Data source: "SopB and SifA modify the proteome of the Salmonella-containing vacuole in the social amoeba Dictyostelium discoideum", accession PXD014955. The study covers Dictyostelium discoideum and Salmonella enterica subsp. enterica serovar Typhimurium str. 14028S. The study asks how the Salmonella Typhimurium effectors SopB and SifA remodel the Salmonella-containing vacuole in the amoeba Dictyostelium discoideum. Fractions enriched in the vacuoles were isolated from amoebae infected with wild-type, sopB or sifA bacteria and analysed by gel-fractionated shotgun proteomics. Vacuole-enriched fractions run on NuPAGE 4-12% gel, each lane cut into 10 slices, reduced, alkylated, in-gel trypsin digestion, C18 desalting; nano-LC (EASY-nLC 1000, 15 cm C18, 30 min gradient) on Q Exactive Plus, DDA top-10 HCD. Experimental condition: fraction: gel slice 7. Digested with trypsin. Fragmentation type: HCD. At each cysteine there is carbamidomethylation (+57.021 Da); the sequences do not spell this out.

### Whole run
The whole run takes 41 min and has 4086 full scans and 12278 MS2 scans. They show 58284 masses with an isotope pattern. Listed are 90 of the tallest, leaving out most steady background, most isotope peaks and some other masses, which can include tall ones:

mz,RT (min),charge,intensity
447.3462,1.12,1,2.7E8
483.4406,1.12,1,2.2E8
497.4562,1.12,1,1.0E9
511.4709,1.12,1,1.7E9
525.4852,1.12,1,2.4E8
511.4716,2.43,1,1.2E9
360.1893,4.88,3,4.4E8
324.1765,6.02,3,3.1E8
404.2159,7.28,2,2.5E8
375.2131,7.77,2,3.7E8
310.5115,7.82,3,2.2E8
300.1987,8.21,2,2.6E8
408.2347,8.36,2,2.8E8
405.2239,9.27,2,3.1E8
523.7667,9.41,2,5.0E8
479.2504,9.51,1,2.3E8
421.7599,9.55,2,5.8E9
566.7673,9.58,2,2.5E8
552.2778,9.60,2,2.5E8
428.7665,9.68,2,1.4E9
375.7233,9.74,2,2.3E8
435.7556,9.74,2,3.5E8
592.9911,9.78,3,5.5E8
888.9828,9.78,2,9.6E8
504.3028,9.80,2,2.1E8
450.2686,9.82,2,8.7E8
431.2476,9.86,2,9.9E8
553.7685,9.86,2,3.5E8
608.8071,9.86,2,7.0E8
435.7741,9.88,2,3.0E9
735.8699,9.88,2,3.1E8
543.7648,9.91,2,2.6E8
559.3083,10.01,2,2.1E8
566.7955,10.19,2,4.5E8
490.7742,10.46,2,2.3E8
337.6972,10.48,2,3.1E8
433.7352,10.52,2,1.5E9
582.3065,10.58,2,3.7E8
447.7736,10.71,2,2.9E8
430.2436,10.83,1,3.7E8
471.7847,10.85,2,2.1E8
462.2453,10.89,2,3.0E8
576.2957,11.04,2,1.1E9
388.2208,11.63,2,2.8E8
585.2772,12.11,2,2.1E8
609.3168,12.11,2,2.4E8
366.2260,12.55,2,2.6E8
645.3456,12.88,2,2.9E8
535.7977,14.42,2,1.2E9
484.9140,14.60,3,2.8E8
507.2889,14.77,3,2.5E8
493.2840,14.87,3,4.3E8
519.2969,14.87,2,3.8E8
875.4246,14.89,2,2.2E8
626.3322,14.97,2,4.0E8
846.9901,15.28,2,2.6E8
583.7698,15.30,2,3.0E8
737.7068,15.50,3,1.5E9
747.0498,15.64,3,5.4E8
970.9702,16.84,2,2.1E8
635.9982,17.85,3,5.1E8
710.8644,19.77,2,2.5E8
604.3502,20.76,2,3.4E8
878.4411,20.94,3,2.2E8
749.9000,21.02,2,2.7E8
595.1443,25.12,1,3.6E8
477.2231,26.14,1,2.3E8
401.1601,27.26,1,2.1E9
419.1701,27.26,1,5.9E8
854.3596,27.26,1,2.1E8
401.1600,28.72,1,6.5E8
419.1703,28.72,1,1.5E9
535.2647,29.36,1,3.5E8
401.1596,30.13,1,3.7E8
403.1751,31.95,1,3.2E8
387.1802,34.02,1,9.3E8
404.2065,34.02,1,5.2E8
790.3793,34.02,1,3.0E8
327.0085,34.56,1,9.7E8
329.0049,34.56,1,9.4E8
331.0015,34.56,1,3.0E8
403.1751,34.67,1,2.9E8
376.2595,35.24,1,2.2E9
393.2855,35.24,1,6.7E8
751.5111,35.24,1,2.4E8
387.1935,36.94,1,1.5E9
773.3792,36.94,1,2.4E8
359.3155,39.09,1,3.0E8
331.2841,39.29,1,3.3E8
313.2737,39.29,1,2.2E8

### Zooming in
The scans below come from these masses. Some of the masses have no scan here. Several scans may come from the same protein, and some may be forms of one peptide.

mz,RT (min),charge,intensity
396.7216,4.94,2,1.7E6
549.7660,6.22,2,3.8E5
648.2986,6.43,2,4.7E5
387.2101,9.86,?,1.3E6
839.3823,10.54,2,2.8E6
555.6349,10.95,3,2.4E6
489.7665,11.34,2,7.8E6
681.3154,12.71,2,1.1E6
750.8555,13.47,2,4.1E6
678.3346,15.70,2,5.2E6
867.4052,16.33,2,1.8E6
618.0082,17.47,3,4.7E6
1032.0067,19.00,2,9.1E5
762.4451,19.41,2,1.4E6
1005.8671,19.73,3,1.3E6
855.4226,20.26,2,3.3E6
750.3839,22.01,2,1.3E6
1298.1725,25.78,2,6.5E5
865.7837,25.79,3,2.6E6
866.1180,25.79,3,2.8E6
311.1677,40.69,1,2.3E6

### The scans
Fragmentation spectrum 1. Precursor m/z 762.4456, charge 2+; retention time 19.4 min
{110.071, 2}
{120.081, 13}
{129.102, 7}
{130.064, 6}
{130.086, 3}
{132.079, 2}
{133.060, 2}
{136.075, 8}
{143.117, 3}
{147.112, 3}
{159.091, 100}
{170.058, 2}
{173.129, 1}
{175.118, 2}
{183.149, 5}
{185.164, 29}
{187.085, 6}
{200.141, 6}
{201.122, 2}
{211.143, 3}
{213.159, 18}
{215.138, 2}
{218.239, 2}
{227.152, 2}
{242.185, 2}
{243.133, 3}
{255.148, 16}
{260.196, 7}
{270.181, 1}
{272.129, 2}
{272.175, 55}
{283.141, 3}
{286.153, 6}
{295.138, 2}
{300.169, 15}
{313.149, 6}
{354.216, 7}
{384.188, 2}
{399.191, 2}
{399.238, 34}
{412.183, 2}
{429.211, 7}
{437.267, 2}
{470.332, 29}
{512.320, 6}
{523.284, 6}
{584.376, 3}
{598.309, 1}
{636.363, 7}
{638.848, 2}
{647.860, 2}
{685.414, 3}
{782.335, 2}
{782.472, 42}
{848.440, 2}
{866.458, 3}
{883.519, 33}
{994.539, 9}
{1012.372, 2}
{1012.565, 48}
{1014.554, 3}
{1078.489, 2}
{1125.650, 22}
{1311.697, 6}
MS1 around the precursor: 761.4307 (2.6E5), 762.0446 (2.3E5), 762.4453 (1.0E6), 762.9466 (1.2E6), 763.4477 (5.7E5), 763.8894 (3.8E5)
Top hit: LVWIETPTNPLLK 0.99
From: Cystathionine gamma-lyase (cysA, Q55DV9)
Fragment matches: {"129.102": "y1-H2O+", "130.086": "y1-NH3+", "147.112": "y1+", "159.091": "imm. W", "183.149": "internal PL-CO", "185.164": "a2+", "211.143": "internal PL", "213.159": "b2+", "215.138": "internal IE-CO", "242.185": "y2-H2O+", "243.133": "internal IE", "260.196": "y2+", "272.175": "internal WI-CO", "286.153": "internal VW", "295.138": "internal PTN-H2O", "300.169": "internal WI", "313.149": "internal PTN", "399.238": "b3+", "429.211": "internal WIE", "470.332": "y4+", "512.320": "b4+", "523.284": "internal PTNPL", "584.376": "y5+", "647.860": "y11-NH3++", "685.414": "y6+", "782.472": "y7+", "883.519": "y8+", "1012.565": "y9+", "1125.650": "y10+"}

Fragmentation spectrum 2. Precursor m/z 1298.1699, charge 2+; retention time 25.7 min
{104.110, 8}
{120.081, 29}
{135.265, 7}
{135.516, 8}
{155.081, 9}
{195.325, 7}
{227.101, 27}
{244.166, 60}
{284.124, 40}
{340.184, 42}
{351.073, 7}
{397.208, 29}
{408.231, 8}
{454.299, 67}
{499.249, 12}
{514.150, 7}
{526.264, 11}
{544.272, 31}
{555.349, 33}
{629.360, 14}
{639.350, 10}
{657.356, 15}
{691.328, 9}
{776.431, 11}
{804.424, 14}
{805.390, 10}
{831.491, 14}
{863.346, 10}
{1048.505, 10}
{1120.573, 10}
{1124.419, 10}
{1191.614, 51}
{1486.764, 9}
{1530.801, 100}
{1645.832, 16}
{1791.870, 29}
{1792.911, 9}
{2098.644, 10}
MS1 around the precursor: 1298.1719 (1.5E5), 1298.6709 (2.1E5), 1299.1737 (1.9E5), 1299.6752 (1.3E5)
Top hit: FLGPELFFNPEIASSDYLTPLPK 0.90
From: Actin-related protein 3 (arpC, P42528)
Fragment matches: {"120.081": "imm. F", "155.081": "internal GP", "227.101": "internal PE", "244.166": "y2+", "284.124": "internal GPE", "340.184": "internal PEL", "397.208": "internal LGPE", "454.299": "y4+", "526.264": "b5-H2O+", "544.272": "b5+", "555.349": "y5+", "629.360": "a6+", "639.350": "b6-H2O+", "657.356": "b6+", "776.431": "a7+", "804.424": "b7+", "831.491": "y7+", "1048.505": "b9-NH3+", "1120.573": "y10+", "1191.614": "y11+", "1530.801": "y14+"}

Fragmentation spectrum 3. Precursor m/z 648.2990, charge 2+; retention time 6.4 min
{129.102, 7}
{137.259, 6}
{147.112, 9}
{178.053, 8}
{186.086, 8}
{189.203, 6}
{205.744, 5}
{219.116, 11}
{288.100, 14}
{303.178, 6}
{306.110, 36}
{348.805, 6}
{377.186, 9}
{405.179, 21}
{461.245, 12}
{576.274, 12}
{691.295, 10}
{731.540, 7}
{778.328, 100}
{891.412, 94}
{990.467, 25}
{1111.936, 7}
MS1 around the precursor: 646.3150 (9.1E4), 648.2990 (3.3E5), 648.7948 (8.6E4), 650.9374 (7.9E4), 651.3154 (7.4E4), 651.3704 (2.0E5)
Top hit: ASM[Oxidation]VLSDDAQSR 0.99
From: Coactosin (DDB_G0277615, Q75JY8)
Fragment matches: {"288.100": "b3-H2O+", "306.110": "b3+", "377.186": "a4+", "405.179": "b4+", "461.245": "y4+", "576.274": "y5+", "691.295": "y6+", "778.328": "y7+", "891.412": "y8+"}

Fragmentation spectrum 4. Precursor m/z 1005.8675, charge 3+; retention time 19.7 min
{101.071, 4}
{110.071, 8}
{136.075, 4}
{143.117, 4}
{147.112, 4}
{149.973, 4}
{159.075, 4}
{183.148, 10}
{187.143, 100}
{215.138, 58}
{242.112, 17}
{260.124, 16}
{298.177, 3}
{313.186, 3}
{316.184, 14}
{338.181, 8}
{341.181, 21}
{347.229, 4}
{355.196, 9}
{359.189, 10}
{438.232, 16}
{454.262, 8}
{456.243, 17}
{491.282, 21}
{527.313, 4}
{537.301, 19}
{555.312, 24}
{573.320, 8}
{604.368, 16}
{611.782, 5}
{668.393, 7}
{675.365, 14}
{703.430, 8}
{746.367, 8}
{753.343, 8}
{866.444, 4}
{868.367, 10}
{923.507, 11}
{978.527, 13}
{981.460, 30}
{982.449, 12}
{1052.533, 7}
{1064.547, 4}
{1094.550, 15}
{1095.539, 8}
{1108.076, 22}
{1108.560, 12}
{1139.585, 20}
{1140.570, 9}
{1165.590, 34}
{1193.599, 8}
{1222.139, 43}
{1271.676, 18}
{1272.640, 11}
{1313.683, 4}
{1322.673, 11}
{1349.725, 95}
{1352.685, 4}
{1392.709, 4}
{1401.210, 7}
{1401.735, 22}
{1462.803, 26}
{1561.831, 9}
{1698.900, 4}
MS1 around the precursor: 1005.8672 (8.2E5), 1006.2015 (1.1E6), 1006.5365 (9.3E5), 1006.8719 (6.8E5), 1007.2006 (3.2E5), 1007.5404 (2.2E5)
Top hit: TLTGTVIDSGDGVTHVIPISEGYVIGSSIK 0.99
From: Actin-related protein 3 (arpC, P42528)
Fragment matches: {"110.071": "imm. H", "136.075": "imm. Y", "147.112": "y1+", "159.075": "internal TG", "187.143": "a2+", "215.138": "b2+", "242.112": "internal TGT-H2O", "260.124": "internal TGT", "298.177": "b3-H2O+", "316.184": "b3+", "338.181": "internal VTH", "347.229": "y3+", "355.196": "b4-H2O+", "359.189": "internal TGTV", "456.243": "b5-H2O+", "491.282": "y5+", "555.312": "b6-H2O+", "573.320": "b6+", "604.368": "y6+", "668.393": "b7-H2O+", "675.365": "y13++", "703.430": "y7+", "923.507": "y9+", "978.527": "y19++", "1064.547": "y21++", "1108.076": "y22++", "1139.585": "y11+", "1165.590": "y23++", "1222.139": "y24++", "1271.676": "y25++", "1313.683": "y26-NH3++", "1349.725": "y13+", "1392.709": "y28-NH3++", "1401.210": "y28++", "1462.803": "y14+", "1698.900": "y16+"}

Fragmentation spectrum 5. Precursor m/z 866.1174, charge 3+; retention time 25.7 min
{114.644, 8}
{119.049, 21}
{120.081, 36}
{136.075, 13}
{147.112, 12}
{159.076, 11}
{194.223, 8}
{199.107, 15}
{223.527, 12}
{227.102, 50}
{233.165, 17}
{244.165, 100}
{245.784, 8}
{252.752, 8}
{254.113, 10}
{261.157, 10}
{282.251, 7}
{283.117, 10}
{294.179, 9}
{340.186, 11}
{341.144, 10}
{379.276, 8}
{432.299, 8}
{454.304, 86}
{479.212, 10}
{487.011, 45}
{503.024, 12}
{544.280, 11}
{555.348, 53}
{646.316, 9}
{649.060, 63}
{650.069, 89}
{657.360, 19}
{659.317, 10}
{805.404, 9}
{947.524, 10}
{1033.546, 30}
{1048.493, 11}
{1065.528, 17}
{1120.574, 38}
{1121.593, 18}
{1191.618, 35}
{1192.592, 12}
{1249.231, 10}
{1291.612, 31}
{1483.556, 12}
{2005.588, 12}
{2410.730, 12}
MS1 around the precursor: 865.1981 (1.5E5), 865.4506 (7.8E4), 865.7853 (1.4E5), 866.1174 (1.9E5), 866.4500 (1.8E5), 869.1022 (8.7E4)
Top hit: FLGPELFFNPEIASSDYLTPLPK with an M+1 precursor 0.99
From: Actin-related protein 3 (arpC, P42528)
Fragment matches: {"120.081": "imm. F", "136.075": "imm. Y", "147.112": "y1+", "159.076": "internal AS", "199.107": "internal TP", "227.102": "internal PE", "233.165": "a2+", "244.165": "y2+", "261.157": "b2+", "340.186": "internal PEL", "341.144": "internal NPE", "454.304": "y4+", "479.212": "internal SDYL", "544.280": "b5+", "555.348": "y5+", "657.360": "b6+", "1033.546": "y9+", "1048.493": "b9-NH3+", "1065.528": "b9+", "1120.574": "y10+", "1191.618": "y11+", "1291.612": "b11+"}

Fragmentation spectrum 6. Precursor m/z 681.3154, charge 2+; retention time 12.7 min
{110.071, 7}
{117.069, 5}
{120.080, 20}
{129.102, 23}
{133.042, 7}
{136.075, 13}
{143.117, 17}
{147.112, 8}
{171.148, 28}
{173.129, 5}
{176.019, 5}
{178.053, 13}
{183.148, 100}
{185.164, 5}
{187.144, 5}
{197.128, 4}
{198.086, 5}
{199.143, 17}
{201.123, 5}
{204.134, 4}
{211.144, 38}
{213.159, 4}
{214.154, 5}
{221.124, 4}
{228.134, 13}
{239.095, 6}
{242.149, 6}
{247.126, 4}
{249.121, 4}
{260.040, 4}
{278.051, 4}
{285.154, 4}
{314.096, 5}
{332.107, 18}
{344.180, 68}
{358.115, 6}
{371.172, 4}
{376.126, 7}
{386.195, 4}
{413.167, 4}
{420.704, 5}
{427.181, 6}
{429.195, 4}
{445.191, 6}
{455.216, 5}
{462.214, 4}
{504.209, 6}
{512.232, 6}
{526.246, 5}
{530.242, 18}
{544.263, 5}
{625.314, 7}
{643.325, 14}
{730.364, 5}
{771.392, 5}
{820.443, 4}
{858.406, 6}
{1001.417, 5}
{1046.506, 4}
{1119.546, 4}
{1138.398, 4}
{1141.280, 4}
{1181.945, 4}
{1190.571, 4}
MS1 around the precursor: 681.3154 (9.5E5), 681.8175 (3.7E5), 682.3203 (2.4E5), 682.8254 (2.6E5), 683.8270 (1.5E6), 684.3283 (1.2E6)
Top hit: VVDDTIQSCPID 0.99
From: Actin-related protein 3 (arpC, P42528)
Fragment matches: {"133.042": "imm. C(cam)", "171.148": "a2+", "199.143": "b2+", "247.126": "y2+", "314.096": "internal DDT-H2O", "332.107": "internal DDT", "344.180": "y3+", "358.115": "internal QSC-H2O", "371.172": "internal CPI", "376.126": "internal QSC", "429.195": "b4+", "445.191": "internal DDTI", "504.209": "y4+", "512.232": "b5-H2O+", "530.242": "b5+", "625.314": "b6-H2O+", "643.325": "b6+", "771.392": "b7+", "858.406": "b8+", "1001.417": "b9-NH3+"}

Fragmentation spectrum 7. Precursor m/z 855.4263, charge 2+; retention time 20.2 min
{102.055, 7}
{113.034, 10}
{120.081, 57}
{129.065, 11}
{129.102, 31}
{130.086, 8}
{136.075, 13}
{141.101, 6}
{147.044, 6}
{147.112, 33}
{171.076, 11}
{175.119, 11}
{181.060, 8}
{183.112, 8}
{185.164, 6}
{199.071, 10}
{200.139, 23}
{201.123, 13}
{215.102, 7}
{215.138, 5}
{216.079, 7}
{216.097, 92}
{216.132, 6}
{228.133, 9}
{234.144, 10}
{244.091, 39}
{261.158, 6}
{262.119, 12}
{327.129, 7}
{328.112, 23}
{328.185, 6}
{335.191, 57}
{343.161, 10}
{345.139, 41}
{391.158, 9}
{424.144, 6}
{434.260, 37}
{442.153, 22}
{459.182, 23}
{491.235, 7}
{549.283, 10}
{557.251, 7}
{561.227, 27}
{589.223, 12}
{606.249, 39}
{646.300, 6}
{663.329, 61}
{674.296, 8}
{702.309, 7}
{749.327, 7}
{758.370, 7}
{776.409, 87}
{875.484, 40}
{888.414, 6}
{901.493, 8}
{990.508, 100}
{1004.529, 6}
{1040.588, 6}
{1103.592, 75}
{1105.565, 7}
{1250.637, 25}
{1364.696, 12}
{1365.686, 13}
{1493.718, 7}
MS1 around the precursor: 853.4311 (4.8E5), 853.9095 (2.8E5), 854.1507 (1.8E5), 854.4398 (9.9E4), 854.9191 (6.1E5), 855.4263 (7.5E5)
Top hit: TNENFLDVINDVTSK with an M+1 precursor 0.99
From: Enoyl reductase (ER) domain-containing protein (DDB_G0272440, Q75JT6)
Fragment matches: {"102.055": "imm. E", "120.081": "imm. F", "129.102": "y1-H2O+", "130.086": "y1-NH3+", "147.112": "y1+", "183.112": "internal VT-H2O", "199.071": "b2-NH3+", "200.139": "internal IN-CO", "201.123": "internal VT", "215.102": "internal DV", "216.097": "b2+", "216.132": "y2-H2O+", "228.133": "internal IN", "234.144": "y2+", "244.091": "internal NE", "261.158": "internal FL", "262.119": "internal NF", "327.129": "b3-H2O+", "328.112": "b3-NH3+", "328.185": "internal LDV", "335.191": "y3+", "343.161": "internal IND", "345.139": "b3+", "391.158": "internal ENF", "434.260": "y4+", "442.153": "b4-NH3+", "459.182": "b4+", "549.283": "y5+", "589.223": "b5-NH3+", "606.249": "b5+", "646.300": "y6-NH3+", "663.329": "y6+", "702.309": "b6-NH3+", "776.409": "y7+", "875.484": "y8+", "990.508": "y9+", "1103.592": "y10+", "1364.696": "y12+"}

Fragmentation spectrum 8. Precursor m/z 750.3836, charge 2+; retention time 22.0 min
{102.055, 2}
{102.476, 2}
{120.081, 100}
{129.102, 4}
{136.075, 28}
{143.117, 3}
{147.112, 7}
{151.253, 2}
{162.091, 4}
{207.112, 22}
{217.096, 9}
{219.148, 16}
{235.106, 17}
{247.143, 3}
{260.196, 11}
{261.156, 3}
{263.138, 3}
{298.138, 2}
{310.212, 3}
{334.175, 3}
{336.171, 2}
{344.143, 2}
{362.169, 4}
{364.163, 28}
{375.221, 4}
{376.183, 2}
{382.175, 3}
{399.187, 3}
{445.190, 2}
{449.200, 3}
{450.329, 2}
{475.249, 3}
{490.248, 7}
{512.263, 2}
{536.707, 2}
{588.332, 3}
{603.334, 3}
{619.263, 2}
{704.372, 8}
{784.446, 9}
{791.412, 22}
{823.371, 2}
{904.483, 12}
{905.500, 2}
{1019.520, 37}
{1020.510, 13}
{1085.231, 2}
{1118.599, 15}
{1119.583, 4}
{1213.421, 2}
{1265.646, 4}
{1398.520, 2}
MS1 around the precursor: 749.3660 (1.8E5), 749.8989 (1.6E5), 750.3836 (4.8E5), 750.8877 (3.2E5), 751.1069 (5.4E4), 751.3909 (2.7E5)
Top hit: FSFVDLSTLDDLK 0.99
From: Cystathionine gamma-lyase (cysA, Q55DV9)
Fragment matches: {"120.081": "imm. F", "129.102": "y1-H2O+", "147.112": "y1+", "207.112": "a2+", "217.096": "b2-H2O+", "219.148": "internal FV-CO", "235.106": "b2+", "247.143": "internal FV", "260.196": "y2+", "334.175": "internal SFV", "344.143": "internal LDD", "362.169": "internal FVD", "364.163": "b3-H2O+", "375.221": "y3+", "382.175": "b3+", "445.190": "internal TLDD", "449.200": "internal SFVD", "490.248": "y4+", "603.334": "y5+", "704.372": "y6+", "791.412": "y7+", "904.483": "y8+", "1019.520": "y9+", "1118.599": "y10+", "1265.646": "y11+"}

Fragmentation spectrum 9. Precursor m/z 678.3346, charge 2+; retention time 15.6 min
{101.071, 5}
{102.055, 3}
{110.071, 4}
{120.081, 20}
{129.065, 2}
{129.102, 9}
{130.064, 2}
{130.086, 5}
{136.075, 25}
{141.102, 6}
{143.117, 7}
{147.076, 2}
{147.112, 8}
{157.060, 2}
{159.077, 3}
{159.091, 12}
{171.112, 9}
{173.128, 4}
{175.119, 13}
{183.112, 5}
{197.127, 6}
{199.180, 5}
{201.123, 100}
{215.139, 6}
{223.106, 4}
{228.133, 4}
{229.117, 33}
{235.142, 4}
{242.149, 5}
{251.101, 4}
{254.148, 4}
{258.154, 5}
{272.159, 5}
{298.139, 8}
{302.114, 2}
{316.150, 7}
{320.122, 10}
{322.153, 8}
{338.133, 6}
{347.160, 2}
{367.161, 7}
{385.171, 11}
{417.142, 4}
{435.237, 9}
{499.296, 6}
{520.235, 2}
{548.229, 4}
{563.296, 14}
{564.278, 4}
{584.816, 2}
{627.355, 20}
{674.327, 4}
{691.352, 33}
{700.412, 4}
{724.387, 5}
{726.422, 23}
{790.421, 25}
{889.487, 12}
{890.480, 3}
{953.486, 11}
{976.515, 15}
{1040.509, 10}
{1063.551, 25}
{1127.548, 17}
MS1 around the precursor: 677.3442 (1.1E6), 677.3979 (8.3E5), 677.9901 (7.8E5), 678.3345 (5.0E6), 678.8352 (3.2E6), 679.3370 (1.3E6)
Top hit: DISSYVQQIM[Oxidation]R 0.99
From: Actin-related protein 3 (arpC, P42528)
Fragment matches: {"101.071": "imm. Q", "136.075": "imm. Y", "175.119": "y1+", "201.123": "a2+", "223.106": "internal SY-CO", "228.133": "internal VQ", "229.117": "b2+", "242.149": "internal QI", "251.101": "internal SY", "258.154": "y2-CH4SO+", "298.139": "b3-H2O+", "316.150": "b3+", "320.122": "internal SSY-H2O", "322.153": "y2+", "338.133": "internal SSY", "385.171": "b4-H2O+", "435.237": "y3+", "499.296": "y4-CH4SO+", "548.229": "b5-H2O+", "563.296": "y4+", "564.278": "y9++", "627.355": "y5-CH4SO+", "674.327": "y5-NH3+", "691.352": "y5+", "726.422": "y6-CH4SO+", "790.421": "y6+", "889.487": "y7-CH4SO+", "953.486": "y7+", "976.515": "y8-CH4SO+", "1040.509": "y8+", "1063.551": "y9-CH4SO+", "1127.548": "y9+"}

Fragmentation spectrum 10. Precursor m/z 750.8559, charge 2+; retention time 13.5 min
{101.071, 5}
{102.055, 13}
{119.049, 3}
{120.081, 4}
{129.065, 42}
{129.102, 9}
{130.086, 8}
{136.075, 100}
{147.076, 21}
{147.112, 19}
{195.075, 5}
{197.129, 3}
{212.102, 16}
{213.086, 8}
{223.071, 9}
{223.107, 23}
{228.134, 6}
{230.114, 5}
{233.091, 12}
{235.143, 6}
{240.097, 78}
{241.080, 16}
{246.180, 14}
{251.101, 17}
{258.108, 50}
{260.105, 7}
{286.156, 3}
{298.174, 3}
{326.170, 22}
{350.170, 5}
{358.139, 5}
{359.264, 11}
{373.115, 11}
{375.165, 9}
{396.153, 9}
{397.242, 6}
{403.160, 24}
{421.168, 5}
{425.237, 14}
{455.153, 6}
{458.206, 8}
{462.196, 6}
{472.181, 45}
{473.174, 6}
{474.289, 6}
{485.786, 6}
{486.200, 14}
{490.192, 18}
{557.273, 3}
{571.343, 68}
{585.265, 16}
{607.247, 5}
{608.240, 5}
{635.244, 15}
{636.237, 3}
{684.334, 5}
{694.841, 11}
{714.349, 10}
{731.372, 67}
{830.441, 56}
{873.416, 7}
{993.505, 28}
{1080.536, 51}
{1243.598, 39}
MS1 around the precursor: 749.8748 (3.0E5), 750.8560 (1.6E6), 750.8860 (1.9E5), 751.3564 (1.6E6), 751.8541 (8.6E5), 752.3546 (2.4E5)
Top hit: EQYSYVCPDIVK 0.99
From: Actin-related protein 3 (arpC, P42528)
Fragment matches: {"101.071": "imm. Q", "102.055": "a1+", "129.102": "y1-H2O+", "130.086": "y1-NH3+", "136.075": "imm. Y", "147.112": "y1+", "213.086": "internal PD", "223.107": "internal YS-CO", "230.114": "a2+", "233.091": "internal YS-H2O", "240.097": "b2-H2O+", "241.080": "b2-NH3+", "246.180": "y2+", "251.101": "internal YS", "258.108": "b2+", "260.105": "internal VC", "326.170": "internal PDI", "350.170": "internal SYV", "359.264": "y3+", "373.115": "internal CPD", "403.160": "b3-H2O+", "421.168": "b3+", "425.237": "internal PDIV", "472.181": "internal VCPD", "474.289": "y4+", "486.200": "internal CPDI", "490.192": "b4-H2O+", "571.343": "y5+", "714.349": "y6-NH3+", "731.372": "y6+", "830.441": "y7+", "993.505": "y8+", "1080.536": "y9+", "1243.598": "y10+"}

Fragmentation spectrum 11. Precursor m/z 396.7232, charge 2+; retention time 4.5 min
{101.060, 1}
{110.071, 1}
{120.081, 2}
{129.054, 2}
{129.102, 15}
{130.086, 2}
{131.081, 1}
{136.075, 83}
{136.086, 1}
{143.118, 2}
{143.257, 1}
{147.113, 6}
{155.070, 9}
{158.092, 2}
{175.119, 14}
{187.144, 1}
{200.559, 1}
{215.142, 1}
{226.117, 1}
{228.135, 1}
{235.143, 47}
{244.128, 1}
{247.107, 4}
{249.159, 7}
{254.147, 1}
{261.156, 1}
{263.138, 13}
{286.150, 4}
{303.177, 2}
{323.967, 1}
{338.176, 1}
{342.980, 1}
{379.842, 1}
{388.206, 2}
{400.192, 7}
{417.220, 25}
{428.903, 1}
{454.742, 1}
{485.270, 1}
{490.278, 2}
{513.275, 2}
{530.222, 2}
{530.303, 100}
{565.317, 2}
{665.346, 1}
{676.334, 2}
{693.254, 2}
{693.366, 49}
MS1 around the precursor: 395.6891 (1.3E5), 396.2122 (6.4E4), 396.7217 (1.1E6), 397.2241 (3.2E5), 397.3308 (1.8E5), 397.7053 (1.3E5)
Top hit: VYLNAGR 0.99
From: Glutamine--fructose-6-phosphate aminotransferase [isomerizing] (DDB_G0286603, Q54LK1)
Fragment matches: {"136.075": "imm. Y", "158.092": "y1-NH3+", "175.119": "y1+", "228.135": "internal LN", "235.143": "a2+", "263.138": "b2+", "286.150": "y3-NH3+", "303.177": "y3+", "388.206": "prec-NH3++", "400.192": "y4-NH3+", "417.220": "y4+", "513.275": "y5-NH3+", "530.303": "y5+", "676.334": "y6-NH3+", "693.366": "y6+"}

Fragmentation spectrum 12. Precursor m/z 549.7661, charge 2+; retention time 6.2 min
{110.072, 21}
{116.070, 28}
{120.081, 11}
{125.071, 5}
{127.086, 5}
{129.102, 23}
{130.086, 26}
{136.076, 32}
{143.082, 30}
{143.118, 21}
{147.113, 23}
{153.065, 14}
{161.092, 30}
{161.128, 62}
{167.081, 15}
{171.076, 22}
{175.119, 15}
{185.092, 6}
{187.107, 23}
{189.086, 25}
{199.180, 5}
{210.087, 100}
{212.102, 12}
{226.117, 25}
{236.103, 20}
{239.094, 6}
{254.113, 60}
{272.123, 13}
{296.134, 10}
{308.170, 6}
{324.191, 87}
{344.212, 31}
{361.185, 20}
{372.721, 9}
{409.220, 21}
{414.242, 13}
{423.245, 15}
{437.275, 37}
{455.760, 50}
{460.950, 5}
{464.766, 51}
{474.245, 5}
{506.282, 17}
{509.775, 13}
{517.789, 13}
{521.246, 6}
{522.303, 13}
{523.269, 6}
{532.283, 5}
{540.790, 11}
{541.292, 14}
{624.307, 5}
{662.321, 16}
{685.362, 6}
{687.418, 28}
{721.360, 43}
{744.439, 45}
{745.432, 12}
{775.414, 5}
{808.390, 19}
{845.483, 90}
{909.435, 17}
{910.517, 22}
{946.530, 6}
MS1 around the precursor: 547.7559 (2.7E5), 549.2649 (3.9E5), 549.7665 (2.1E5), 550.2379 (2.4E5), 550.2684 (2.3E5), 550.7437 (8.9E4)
Top hit: STTSPTNSFR with an M+1 precursor 0.99
From: Coactosin (DDB_G0277615, Q75JY8)
Fragment matches: {"120.081": "imm. F", "161.092": "a2+", "171.076": "b2-H2O+", "175.119": "y1+", "189.086": "b2+", "272.123": "b3-H2O+", "361.185": "y6++", "409.220": "y3+", "523.269": "y4+", "624.307": "y5+", "721.360": "y6+", "808.390": "y7+", "909.435": "y8+"}

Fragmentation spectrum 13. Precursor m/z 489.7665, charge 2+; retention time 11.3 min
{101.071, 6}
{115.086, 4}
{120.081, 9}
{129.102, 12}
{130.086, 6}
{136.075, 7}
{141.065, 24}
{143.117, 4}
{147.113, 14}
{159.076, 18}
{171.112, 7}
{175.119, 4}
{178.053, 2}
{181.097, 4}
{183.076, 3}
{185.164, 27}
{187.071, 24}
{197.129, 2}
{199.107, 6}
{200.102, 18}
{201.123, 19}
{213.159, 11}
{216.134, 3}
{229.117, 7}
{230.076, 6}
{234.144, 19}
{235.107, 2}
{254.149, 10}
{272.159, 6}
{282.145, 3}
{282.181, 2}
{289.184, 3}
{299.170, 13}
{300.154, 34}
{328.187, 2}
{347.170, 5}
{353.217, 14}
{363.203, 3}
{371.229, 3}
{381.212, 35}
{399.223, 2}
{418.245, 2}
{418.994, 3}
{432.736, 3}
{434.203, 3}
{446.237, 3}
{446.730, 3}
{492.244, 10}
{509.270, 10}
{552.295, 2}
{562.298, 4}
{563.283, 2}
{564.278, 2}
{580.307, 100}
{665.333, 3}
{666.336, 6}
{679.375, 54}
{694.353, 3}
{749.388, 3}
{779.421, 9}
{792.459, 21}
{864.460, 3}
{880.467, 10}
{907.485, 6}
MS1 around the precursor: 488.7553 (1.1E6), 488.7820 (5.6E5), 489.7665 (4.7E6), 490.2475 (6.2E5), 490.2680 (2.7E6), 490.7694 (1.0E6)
Top hit: ADLVAQFSK 0.99
From: Enoyl reductase (ER) domain-containing protein (DDB_G0272440, Q75JT6)
Fragment matches: {"101.071": "imm. Q", "120.081": "imm. F", "129.102": "y1-H2O+", "130.086": "y1-NH3+", "143.117": "internal VA-CO", "147.113": "y1+", "159.076": "a2+", "171.112": "internal VA", "185.164": "internal LV-CO", "187.071": "b2+", "200.102": "internal AQ", "201.123": "internal DL-CO", "213.159": "internal LV", "216.134": "y2-H2O+", "229.117": "internal DL", "234.144": "y2+", "235.107": "internal FS", "272.159": "a3+", "282.145": "b3-H2O+", "299.170": "internal VAQ", "300.154": "b3+", "328.187": "internal DLV", "347.170": "internal AQF", "363.203": "y3-H2O+", "371.229": "a4+", "381.212": "y3+", "399.223": "b4+", "434.203": "internal AQFS", "446.237": "internal VAQF", "492.244": "y4-NH3+", "509.270": "y4+", "562.298": "y5-H2O+", "563.283": "y5-NH3+", "580.307": "y5+", "679.375": "y6+", "792.459": "y7+", "907.485": "y8+"}

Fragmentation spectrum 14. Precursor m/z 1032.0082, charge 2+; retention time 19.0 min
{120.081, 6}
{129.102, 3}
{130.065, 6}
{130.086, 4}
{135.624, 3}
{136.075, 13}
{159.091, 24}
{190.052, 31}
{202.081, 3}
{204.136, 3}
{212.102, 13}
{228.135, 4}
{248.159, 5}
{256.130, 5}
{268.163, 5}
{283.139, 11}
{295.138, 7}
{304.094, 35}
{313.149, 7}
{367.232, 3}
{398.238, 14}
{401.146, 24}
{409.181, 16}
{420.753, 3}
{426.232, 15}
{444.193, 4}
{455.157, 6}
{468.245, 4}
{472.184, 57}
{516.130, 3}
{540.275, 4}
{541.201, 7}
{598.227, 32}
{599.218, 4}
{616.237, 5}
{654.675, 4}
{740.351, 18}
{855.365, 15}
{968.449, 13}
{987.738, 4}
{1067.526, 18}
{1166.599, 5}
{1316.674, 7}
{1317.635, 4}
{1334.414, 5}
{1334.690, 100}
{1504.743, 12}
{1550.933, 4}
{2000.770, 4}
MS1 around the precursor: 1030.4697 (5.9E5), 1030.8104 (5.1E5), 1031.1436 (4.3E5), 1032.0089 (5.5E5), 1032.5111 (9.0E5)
Top hit: [Acetyl]-M[Oxidation]NPASGLPAVVIDNGTGYTK 0.99
From: Actin-related protein 3 (arpC, P42528)
Fragment matches: {"129.102": "y1-H2O+", "130.086": "y1-NH3+", "136.075": "imm. Y", "190.052": "b1+", "212.102": "internal NP", "248.159": "y2+", "256.130": "internal PAS", "268.163": "internal GLP", "283.139": "internal NPA", "304.094": "b2+", "313.149": "internal PASG", "367.232": "internal PAVV", "401.146": "b3+", "426.232": "internal PASGL", "455.157": "b4-NH3+", "468.245": "y4+", "472.184": "b4+", "541.201": "b5-H2O+", "598.227": "b6-H2O+", "616.237": "b6+", "740.351": "y7+", "1067.526": "y10+", "1166.599": "y11+", "1316.674": "y13-H2O+", "1334.690": "y13+"}

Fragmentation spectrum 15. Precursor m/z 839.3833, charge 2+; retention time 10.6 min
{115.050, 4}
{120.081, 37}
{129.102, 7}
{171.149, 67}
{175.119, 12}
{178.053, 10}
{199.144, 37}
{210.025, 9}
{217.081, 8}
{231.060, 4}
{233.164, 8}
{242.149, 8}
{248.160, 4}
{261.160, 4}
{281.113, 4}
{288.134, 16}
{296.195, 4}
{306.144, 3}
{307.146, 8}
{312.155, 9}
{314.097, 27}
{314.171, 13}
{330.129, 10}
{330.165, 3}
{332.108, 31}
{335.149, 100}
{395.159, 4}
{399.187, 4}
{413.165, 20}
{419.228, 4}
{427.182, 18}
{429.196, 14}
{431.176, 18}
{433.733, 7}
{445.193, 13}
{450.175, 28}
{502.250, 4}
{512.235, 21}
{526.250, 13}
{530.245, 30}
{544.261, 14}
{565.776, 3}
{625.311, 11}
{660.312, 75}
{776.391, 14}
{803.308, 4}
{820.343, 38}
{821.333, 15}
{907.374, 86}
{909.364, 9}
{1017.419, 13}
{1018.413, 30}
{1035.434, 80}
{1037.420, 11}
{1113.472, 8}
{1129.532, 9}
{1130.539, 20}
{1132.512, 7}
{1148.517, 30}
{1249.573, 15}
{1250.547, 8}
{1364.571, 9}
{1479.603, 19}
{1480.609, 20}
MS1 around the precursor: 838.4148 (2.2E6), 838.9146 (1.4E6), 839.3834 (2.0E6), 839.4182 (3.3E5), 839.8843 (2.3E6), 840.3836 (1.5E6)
Relative to scan 6, the neutral mass is about 316.14 Da heavier. The peaks in common include scan 6's b2+, b4+ and b5+. Shifted by that mass: that scan's y3+ to 660.312 (y5+ here), y4+ to 820.343 (y6+ here).
Top hit: VVDDTIQSCPIDCR 0.99
From: Actin-related protein 3 (arpC, P42528)
Fragment matches: {"171.149": "a2+", "175.119": "y1+", "199.144": "b2+", "217.081": "internal DT", "231.060": "internal DD", "242.149": "internal IQ", "312.155": "internal DTI-H2O", "314.097": "internal DDT-H2O", "314.171": "b3+", "330.129": "internal VDD", "330.165": "internal DTI", "332.108": "internal DDT", "335.149": "y2+", "429.196": "b4+", "431.176": "internal VDDT", "445.193": "internal DDTI", "450.175": "y3+", "502.250": "a5+", "512.235": "b5-H2O+", "530.245": "b5+", "625.311": "b6-H2O+", "660.312": "y5+", "803.308": "y6-NH3+", "820.343": "y6+", "907.374": "y7+", "1017.419": "y8-H2O+", "1018.413": "y8-NH3+", "1035.434": "y8+", "1148.517": "y9+", "1249.573": "y10+"}

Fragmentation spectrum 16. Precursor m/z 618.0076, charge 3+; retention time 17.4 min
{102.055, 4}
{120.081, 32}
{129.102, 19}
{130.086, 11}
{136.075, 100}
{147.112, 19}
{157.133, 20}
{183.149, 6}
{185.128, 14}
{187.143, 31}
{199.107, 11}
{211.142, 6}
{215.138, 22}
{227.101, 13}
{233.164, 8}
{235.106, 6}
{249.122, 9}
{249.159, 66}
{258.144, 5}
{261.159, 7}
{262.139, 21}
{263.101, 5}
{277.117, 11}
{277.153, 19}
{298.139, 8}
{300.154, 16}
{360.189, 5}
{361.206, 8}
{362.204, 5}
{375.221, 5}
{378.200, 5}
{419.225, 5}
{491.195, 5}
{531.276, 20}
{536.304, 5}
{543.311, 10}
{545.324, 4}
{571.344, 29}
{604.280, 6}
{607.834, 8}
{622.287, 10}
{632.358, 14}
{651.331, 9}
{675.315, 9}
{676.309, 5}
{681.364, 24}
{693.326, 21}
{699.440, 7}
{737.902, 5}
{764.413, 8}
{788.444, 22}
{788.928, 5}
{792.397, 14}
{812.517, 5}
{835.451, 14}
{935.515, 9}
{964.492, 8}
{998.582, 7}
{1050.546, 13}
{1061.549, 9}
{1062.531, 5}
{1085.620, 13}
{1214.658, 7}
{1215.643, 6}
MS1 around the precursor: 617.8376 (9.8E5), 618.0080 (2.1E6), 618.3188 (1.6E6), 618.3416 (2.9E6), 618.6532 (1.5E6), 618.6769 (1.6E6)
Top hit: YLTLFESGELKPIVDK 0.99
From: Enoyl reductase (ER) domain-containing protein (DDB_G0272440, Q75JT6)
Fragment matches: {"102.055": "imm. E", "120.081": "imm. F", "129.102": "y1-H2O+", "130.086": "y1-NH3+", "136.075": "imm. Y", "147.112": "y1+", "183.149": "internal PI-CO", "187.143": "internal LT-CO", "211.142": "internal PI", "215.138": "internal LT", "233.164": "internal LF-CO", "249.122": "internal FE-CO", "249.159": "a2+", "261.159": "internal LF", "262.139": "y2+", "277.117": "internal FE", "277.153": "b2+", "300.154": "internal GEL", "360.189": "b3-H2O+", "361.206": "y3+", "362.204": "internal TLF", "378.200": "b3+", "543.311": "y10++", "571.344": "y5+", "607.834": "y11++", "681.364": "y12++", "699.440": "y6+", "737.902": "y13++", "788.444": "y14++", "812.517": "y7+", "998.582": "y9+", "1085.620": "y10+", "1214.658": "y11+"}

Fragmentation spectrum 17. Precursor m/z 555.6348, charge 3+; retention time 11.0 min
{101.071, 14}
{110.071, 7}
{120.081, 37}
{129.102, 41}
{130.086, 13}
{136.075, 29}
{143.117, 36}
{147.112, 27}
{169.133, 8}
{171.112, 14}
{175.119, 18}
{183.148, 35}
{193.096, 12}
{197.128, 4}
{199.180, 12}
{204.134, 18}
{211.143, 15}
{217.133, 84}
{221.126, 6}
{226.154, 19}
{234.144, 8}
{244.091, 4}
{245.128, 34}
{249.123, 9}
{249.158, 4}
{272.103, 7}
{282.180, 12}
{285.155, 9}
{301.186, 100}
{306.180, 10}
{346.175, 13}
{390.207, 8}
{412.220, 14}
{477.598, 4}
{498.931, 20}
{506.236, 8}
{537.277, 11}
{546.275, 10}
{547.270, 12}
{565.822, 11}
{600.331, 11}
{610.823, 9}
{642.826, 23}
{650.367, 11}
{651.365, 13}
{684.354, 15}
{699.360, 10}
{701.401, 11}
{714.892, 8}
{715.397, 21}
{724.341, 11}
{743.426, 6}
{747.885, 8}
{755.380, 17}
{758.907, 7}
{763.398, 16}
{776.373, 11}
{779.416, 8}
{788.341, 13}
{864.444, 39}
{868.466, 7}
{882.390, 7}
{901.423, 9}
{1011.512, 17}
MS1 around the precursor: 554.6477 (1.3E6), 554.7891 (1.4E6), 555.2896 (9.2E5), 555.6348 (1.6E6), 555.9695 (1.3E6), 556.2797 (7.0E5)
Top hit: AVPLAVNVISHNM[Oxidation]QR 0.90
From: Actin-related protein 3 (arpC, P42528)
Fragment matches: {"101.071": "imm. Q", "110.071": "imm. H", "143.117": "a2+", "171.112": "b2+", "175.119": "y1+", "498.931": "y13+++", "610.823": "y11-CH4SO++", "642.826": "y11++", "699.360": "y12++", "724.341": "y6-CH4SO+", "747.885": "y13++", "788.341": "y6+", "901.423": "y7+"}

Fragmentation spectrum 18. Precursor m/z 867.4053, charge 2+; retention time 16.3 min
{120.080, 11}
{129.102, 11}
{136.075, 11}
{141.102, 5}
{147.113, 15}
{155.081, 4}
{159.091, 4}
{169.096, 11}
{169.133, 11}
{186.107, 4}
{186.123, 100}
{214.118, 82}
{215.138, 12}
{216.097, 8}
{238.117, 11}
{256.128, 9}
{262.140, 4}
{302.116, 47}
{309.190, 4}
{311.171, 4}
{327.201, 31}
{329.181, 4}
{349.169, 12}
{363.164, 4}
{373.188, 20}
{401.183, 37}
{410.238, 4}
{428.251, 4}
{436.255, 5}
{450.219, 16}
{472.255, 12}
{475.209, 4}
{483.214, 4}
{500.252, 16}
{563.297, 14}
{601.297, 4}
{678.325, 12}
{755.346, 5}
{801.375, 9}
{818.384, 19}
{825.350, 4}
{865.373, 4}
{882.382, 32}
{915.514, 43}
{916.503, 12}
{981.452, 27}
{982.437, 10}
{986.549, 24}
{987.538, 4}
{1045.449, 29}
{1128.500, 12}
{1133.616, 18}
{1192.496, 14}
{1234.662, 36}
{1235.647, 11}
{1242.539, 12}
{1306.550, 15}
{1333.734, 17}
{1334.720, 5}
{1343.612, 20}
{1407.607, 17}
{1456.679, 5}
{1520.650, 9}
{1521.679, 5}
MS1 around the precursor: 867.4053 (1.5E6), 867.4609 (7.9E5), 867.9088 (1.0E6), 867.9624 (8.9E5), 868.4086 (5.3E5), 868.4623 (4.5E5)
Top hit: NVLTNFYGM[Oxidation]DLTSDK 0.99
From: Small ribosomal subunit protein eS1 (rps3a, Q54ZW5)
Fragment matches: {"120.080": "imm. F", "129.102": "y1-H2O+", "136.075": "imm. Y", "147.113": "y1+", "186.123": "a2+", "214.118": "b2+", "215.138": "internal LT", "216.097": "internal TN", "262.140": "y2+", "309.190": "b3-H2O+", "311.171": "internal LTN-H2O", "327.201": "b3+", "329.181": "internal LTN", "349.169": "y3+", "363.164": "internal TNF", "410.238": "b4-H2O+", "428.251": "b4+", "450.219": "y4+", "563.297": "y5+", "678.325": "y6+", "801.375": "y14-H2O++", "818.384": "y8-CH4SO+", "825.350": "y7+", "865.373": "y8-NH3+", "882.382": "y8+", "981.452": "y9-CH4SO+", "1045.449": "y9+", "1192.496": "y10+", "1306.550": "y11+", "1343.612": "y12-CH4SO+", "1407.607": "y12+", "1456.679": "y13-CH4SO+"}

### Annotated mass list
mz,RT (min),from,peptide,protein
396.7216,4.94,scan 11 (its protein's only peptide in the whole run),VYLNAGR,Glutamine--fructose-6-phosphate aminotransferase [isomerizing] (Q54LK1) (rests on one peptide)
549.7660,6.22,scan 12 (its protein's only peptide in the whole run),STTSPTNSFR with an M+1 precursor,Coactosin (Q75JY8) (rests on one peptide)
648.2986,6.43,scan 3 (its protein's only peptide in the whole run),ASM[Oxidation]VLSDDAQSR,Coactosin (Q75JY8) (rests on one peptide)
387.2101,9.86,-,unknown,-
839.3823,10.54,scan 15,VVDDTIQSCPIDCR,arpC
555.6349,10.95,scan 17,AVPLAVNVISHNM[Oxidation]QR,arpC
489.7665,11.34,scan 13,ADLVAQFSK,Enoyl reductase (ER) domain-containing protein (Q75JT6)
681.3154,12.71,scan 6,VVDDTIQSCPID,arpC
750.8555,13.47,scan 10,EQYSYVCPDIVK,arpC
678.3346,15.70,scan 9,DISSYVQQIM[Oxidation]R,arpC
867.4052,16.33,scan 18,NVLTNFYGM[Oxidation]DLTSDK,rps3a
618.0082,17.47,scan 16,YLTLFESGELKPIVDK,Enoyl reductase (ER) domain-containing protein (Q75JT6)
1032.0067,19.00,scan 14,[Acetyl]-M[Oxidation]NPASGLPAVVIDNGTGYTK,arpC
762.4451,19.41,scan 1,LVWIETPTNPLLK,cysA
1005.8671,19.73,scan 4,TLTGTVIDSGDGVTHVIPISEGYVIGSSIK,arpC
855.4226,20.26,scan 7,TNENFLDVINDVTSK with an M+1 precursor,Enoyl reductase (ER) domain-containing protein (Q75JT6)
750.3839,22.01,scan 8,FSFVDLSTLDDLK,cysA
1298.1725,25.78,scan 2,FLGPELFFNPEIASSDYLTPLPK,arpC
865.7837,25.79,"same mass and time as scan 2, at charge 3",FLGPELFFNPEIASSDYLTPLPK,arpC
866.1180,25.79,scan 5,FLGPELFFNPEIASSDYLTPLPK with an M+1 precursor,arpC
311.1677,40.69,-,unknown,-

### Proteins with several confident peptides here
- Scans 1 and 8: 2 peptides of Cystathionine gamma-lyase (cysA, Q55DV9). These scans cover residues 123-135 and 144-156 of its 387 residues.
- Scans 2, 4, 5, 6, 9, 10, 14, 15 and 17: 8 peptides of Actin-related protein 3 (arpC, P42528). These scans cover residues 1-20, 162-191, 199-209, 229-240, 276-312 and 360-374 of its 418 residues.
- Scans 3 and 12: 2 peptides of Coactosin (DDB_G0277615, Q75JY8). These scans cover residues 157-166 and 322-333 of its 522 residues.
- Scans 7, 13 and 16: 3 peptides of Enoyl reductase (ER) domain-containing protein (DDB_G0272440, Q75JT6). These scans cover residues 196-210, 280-288 and 290-305 of its 335 residues.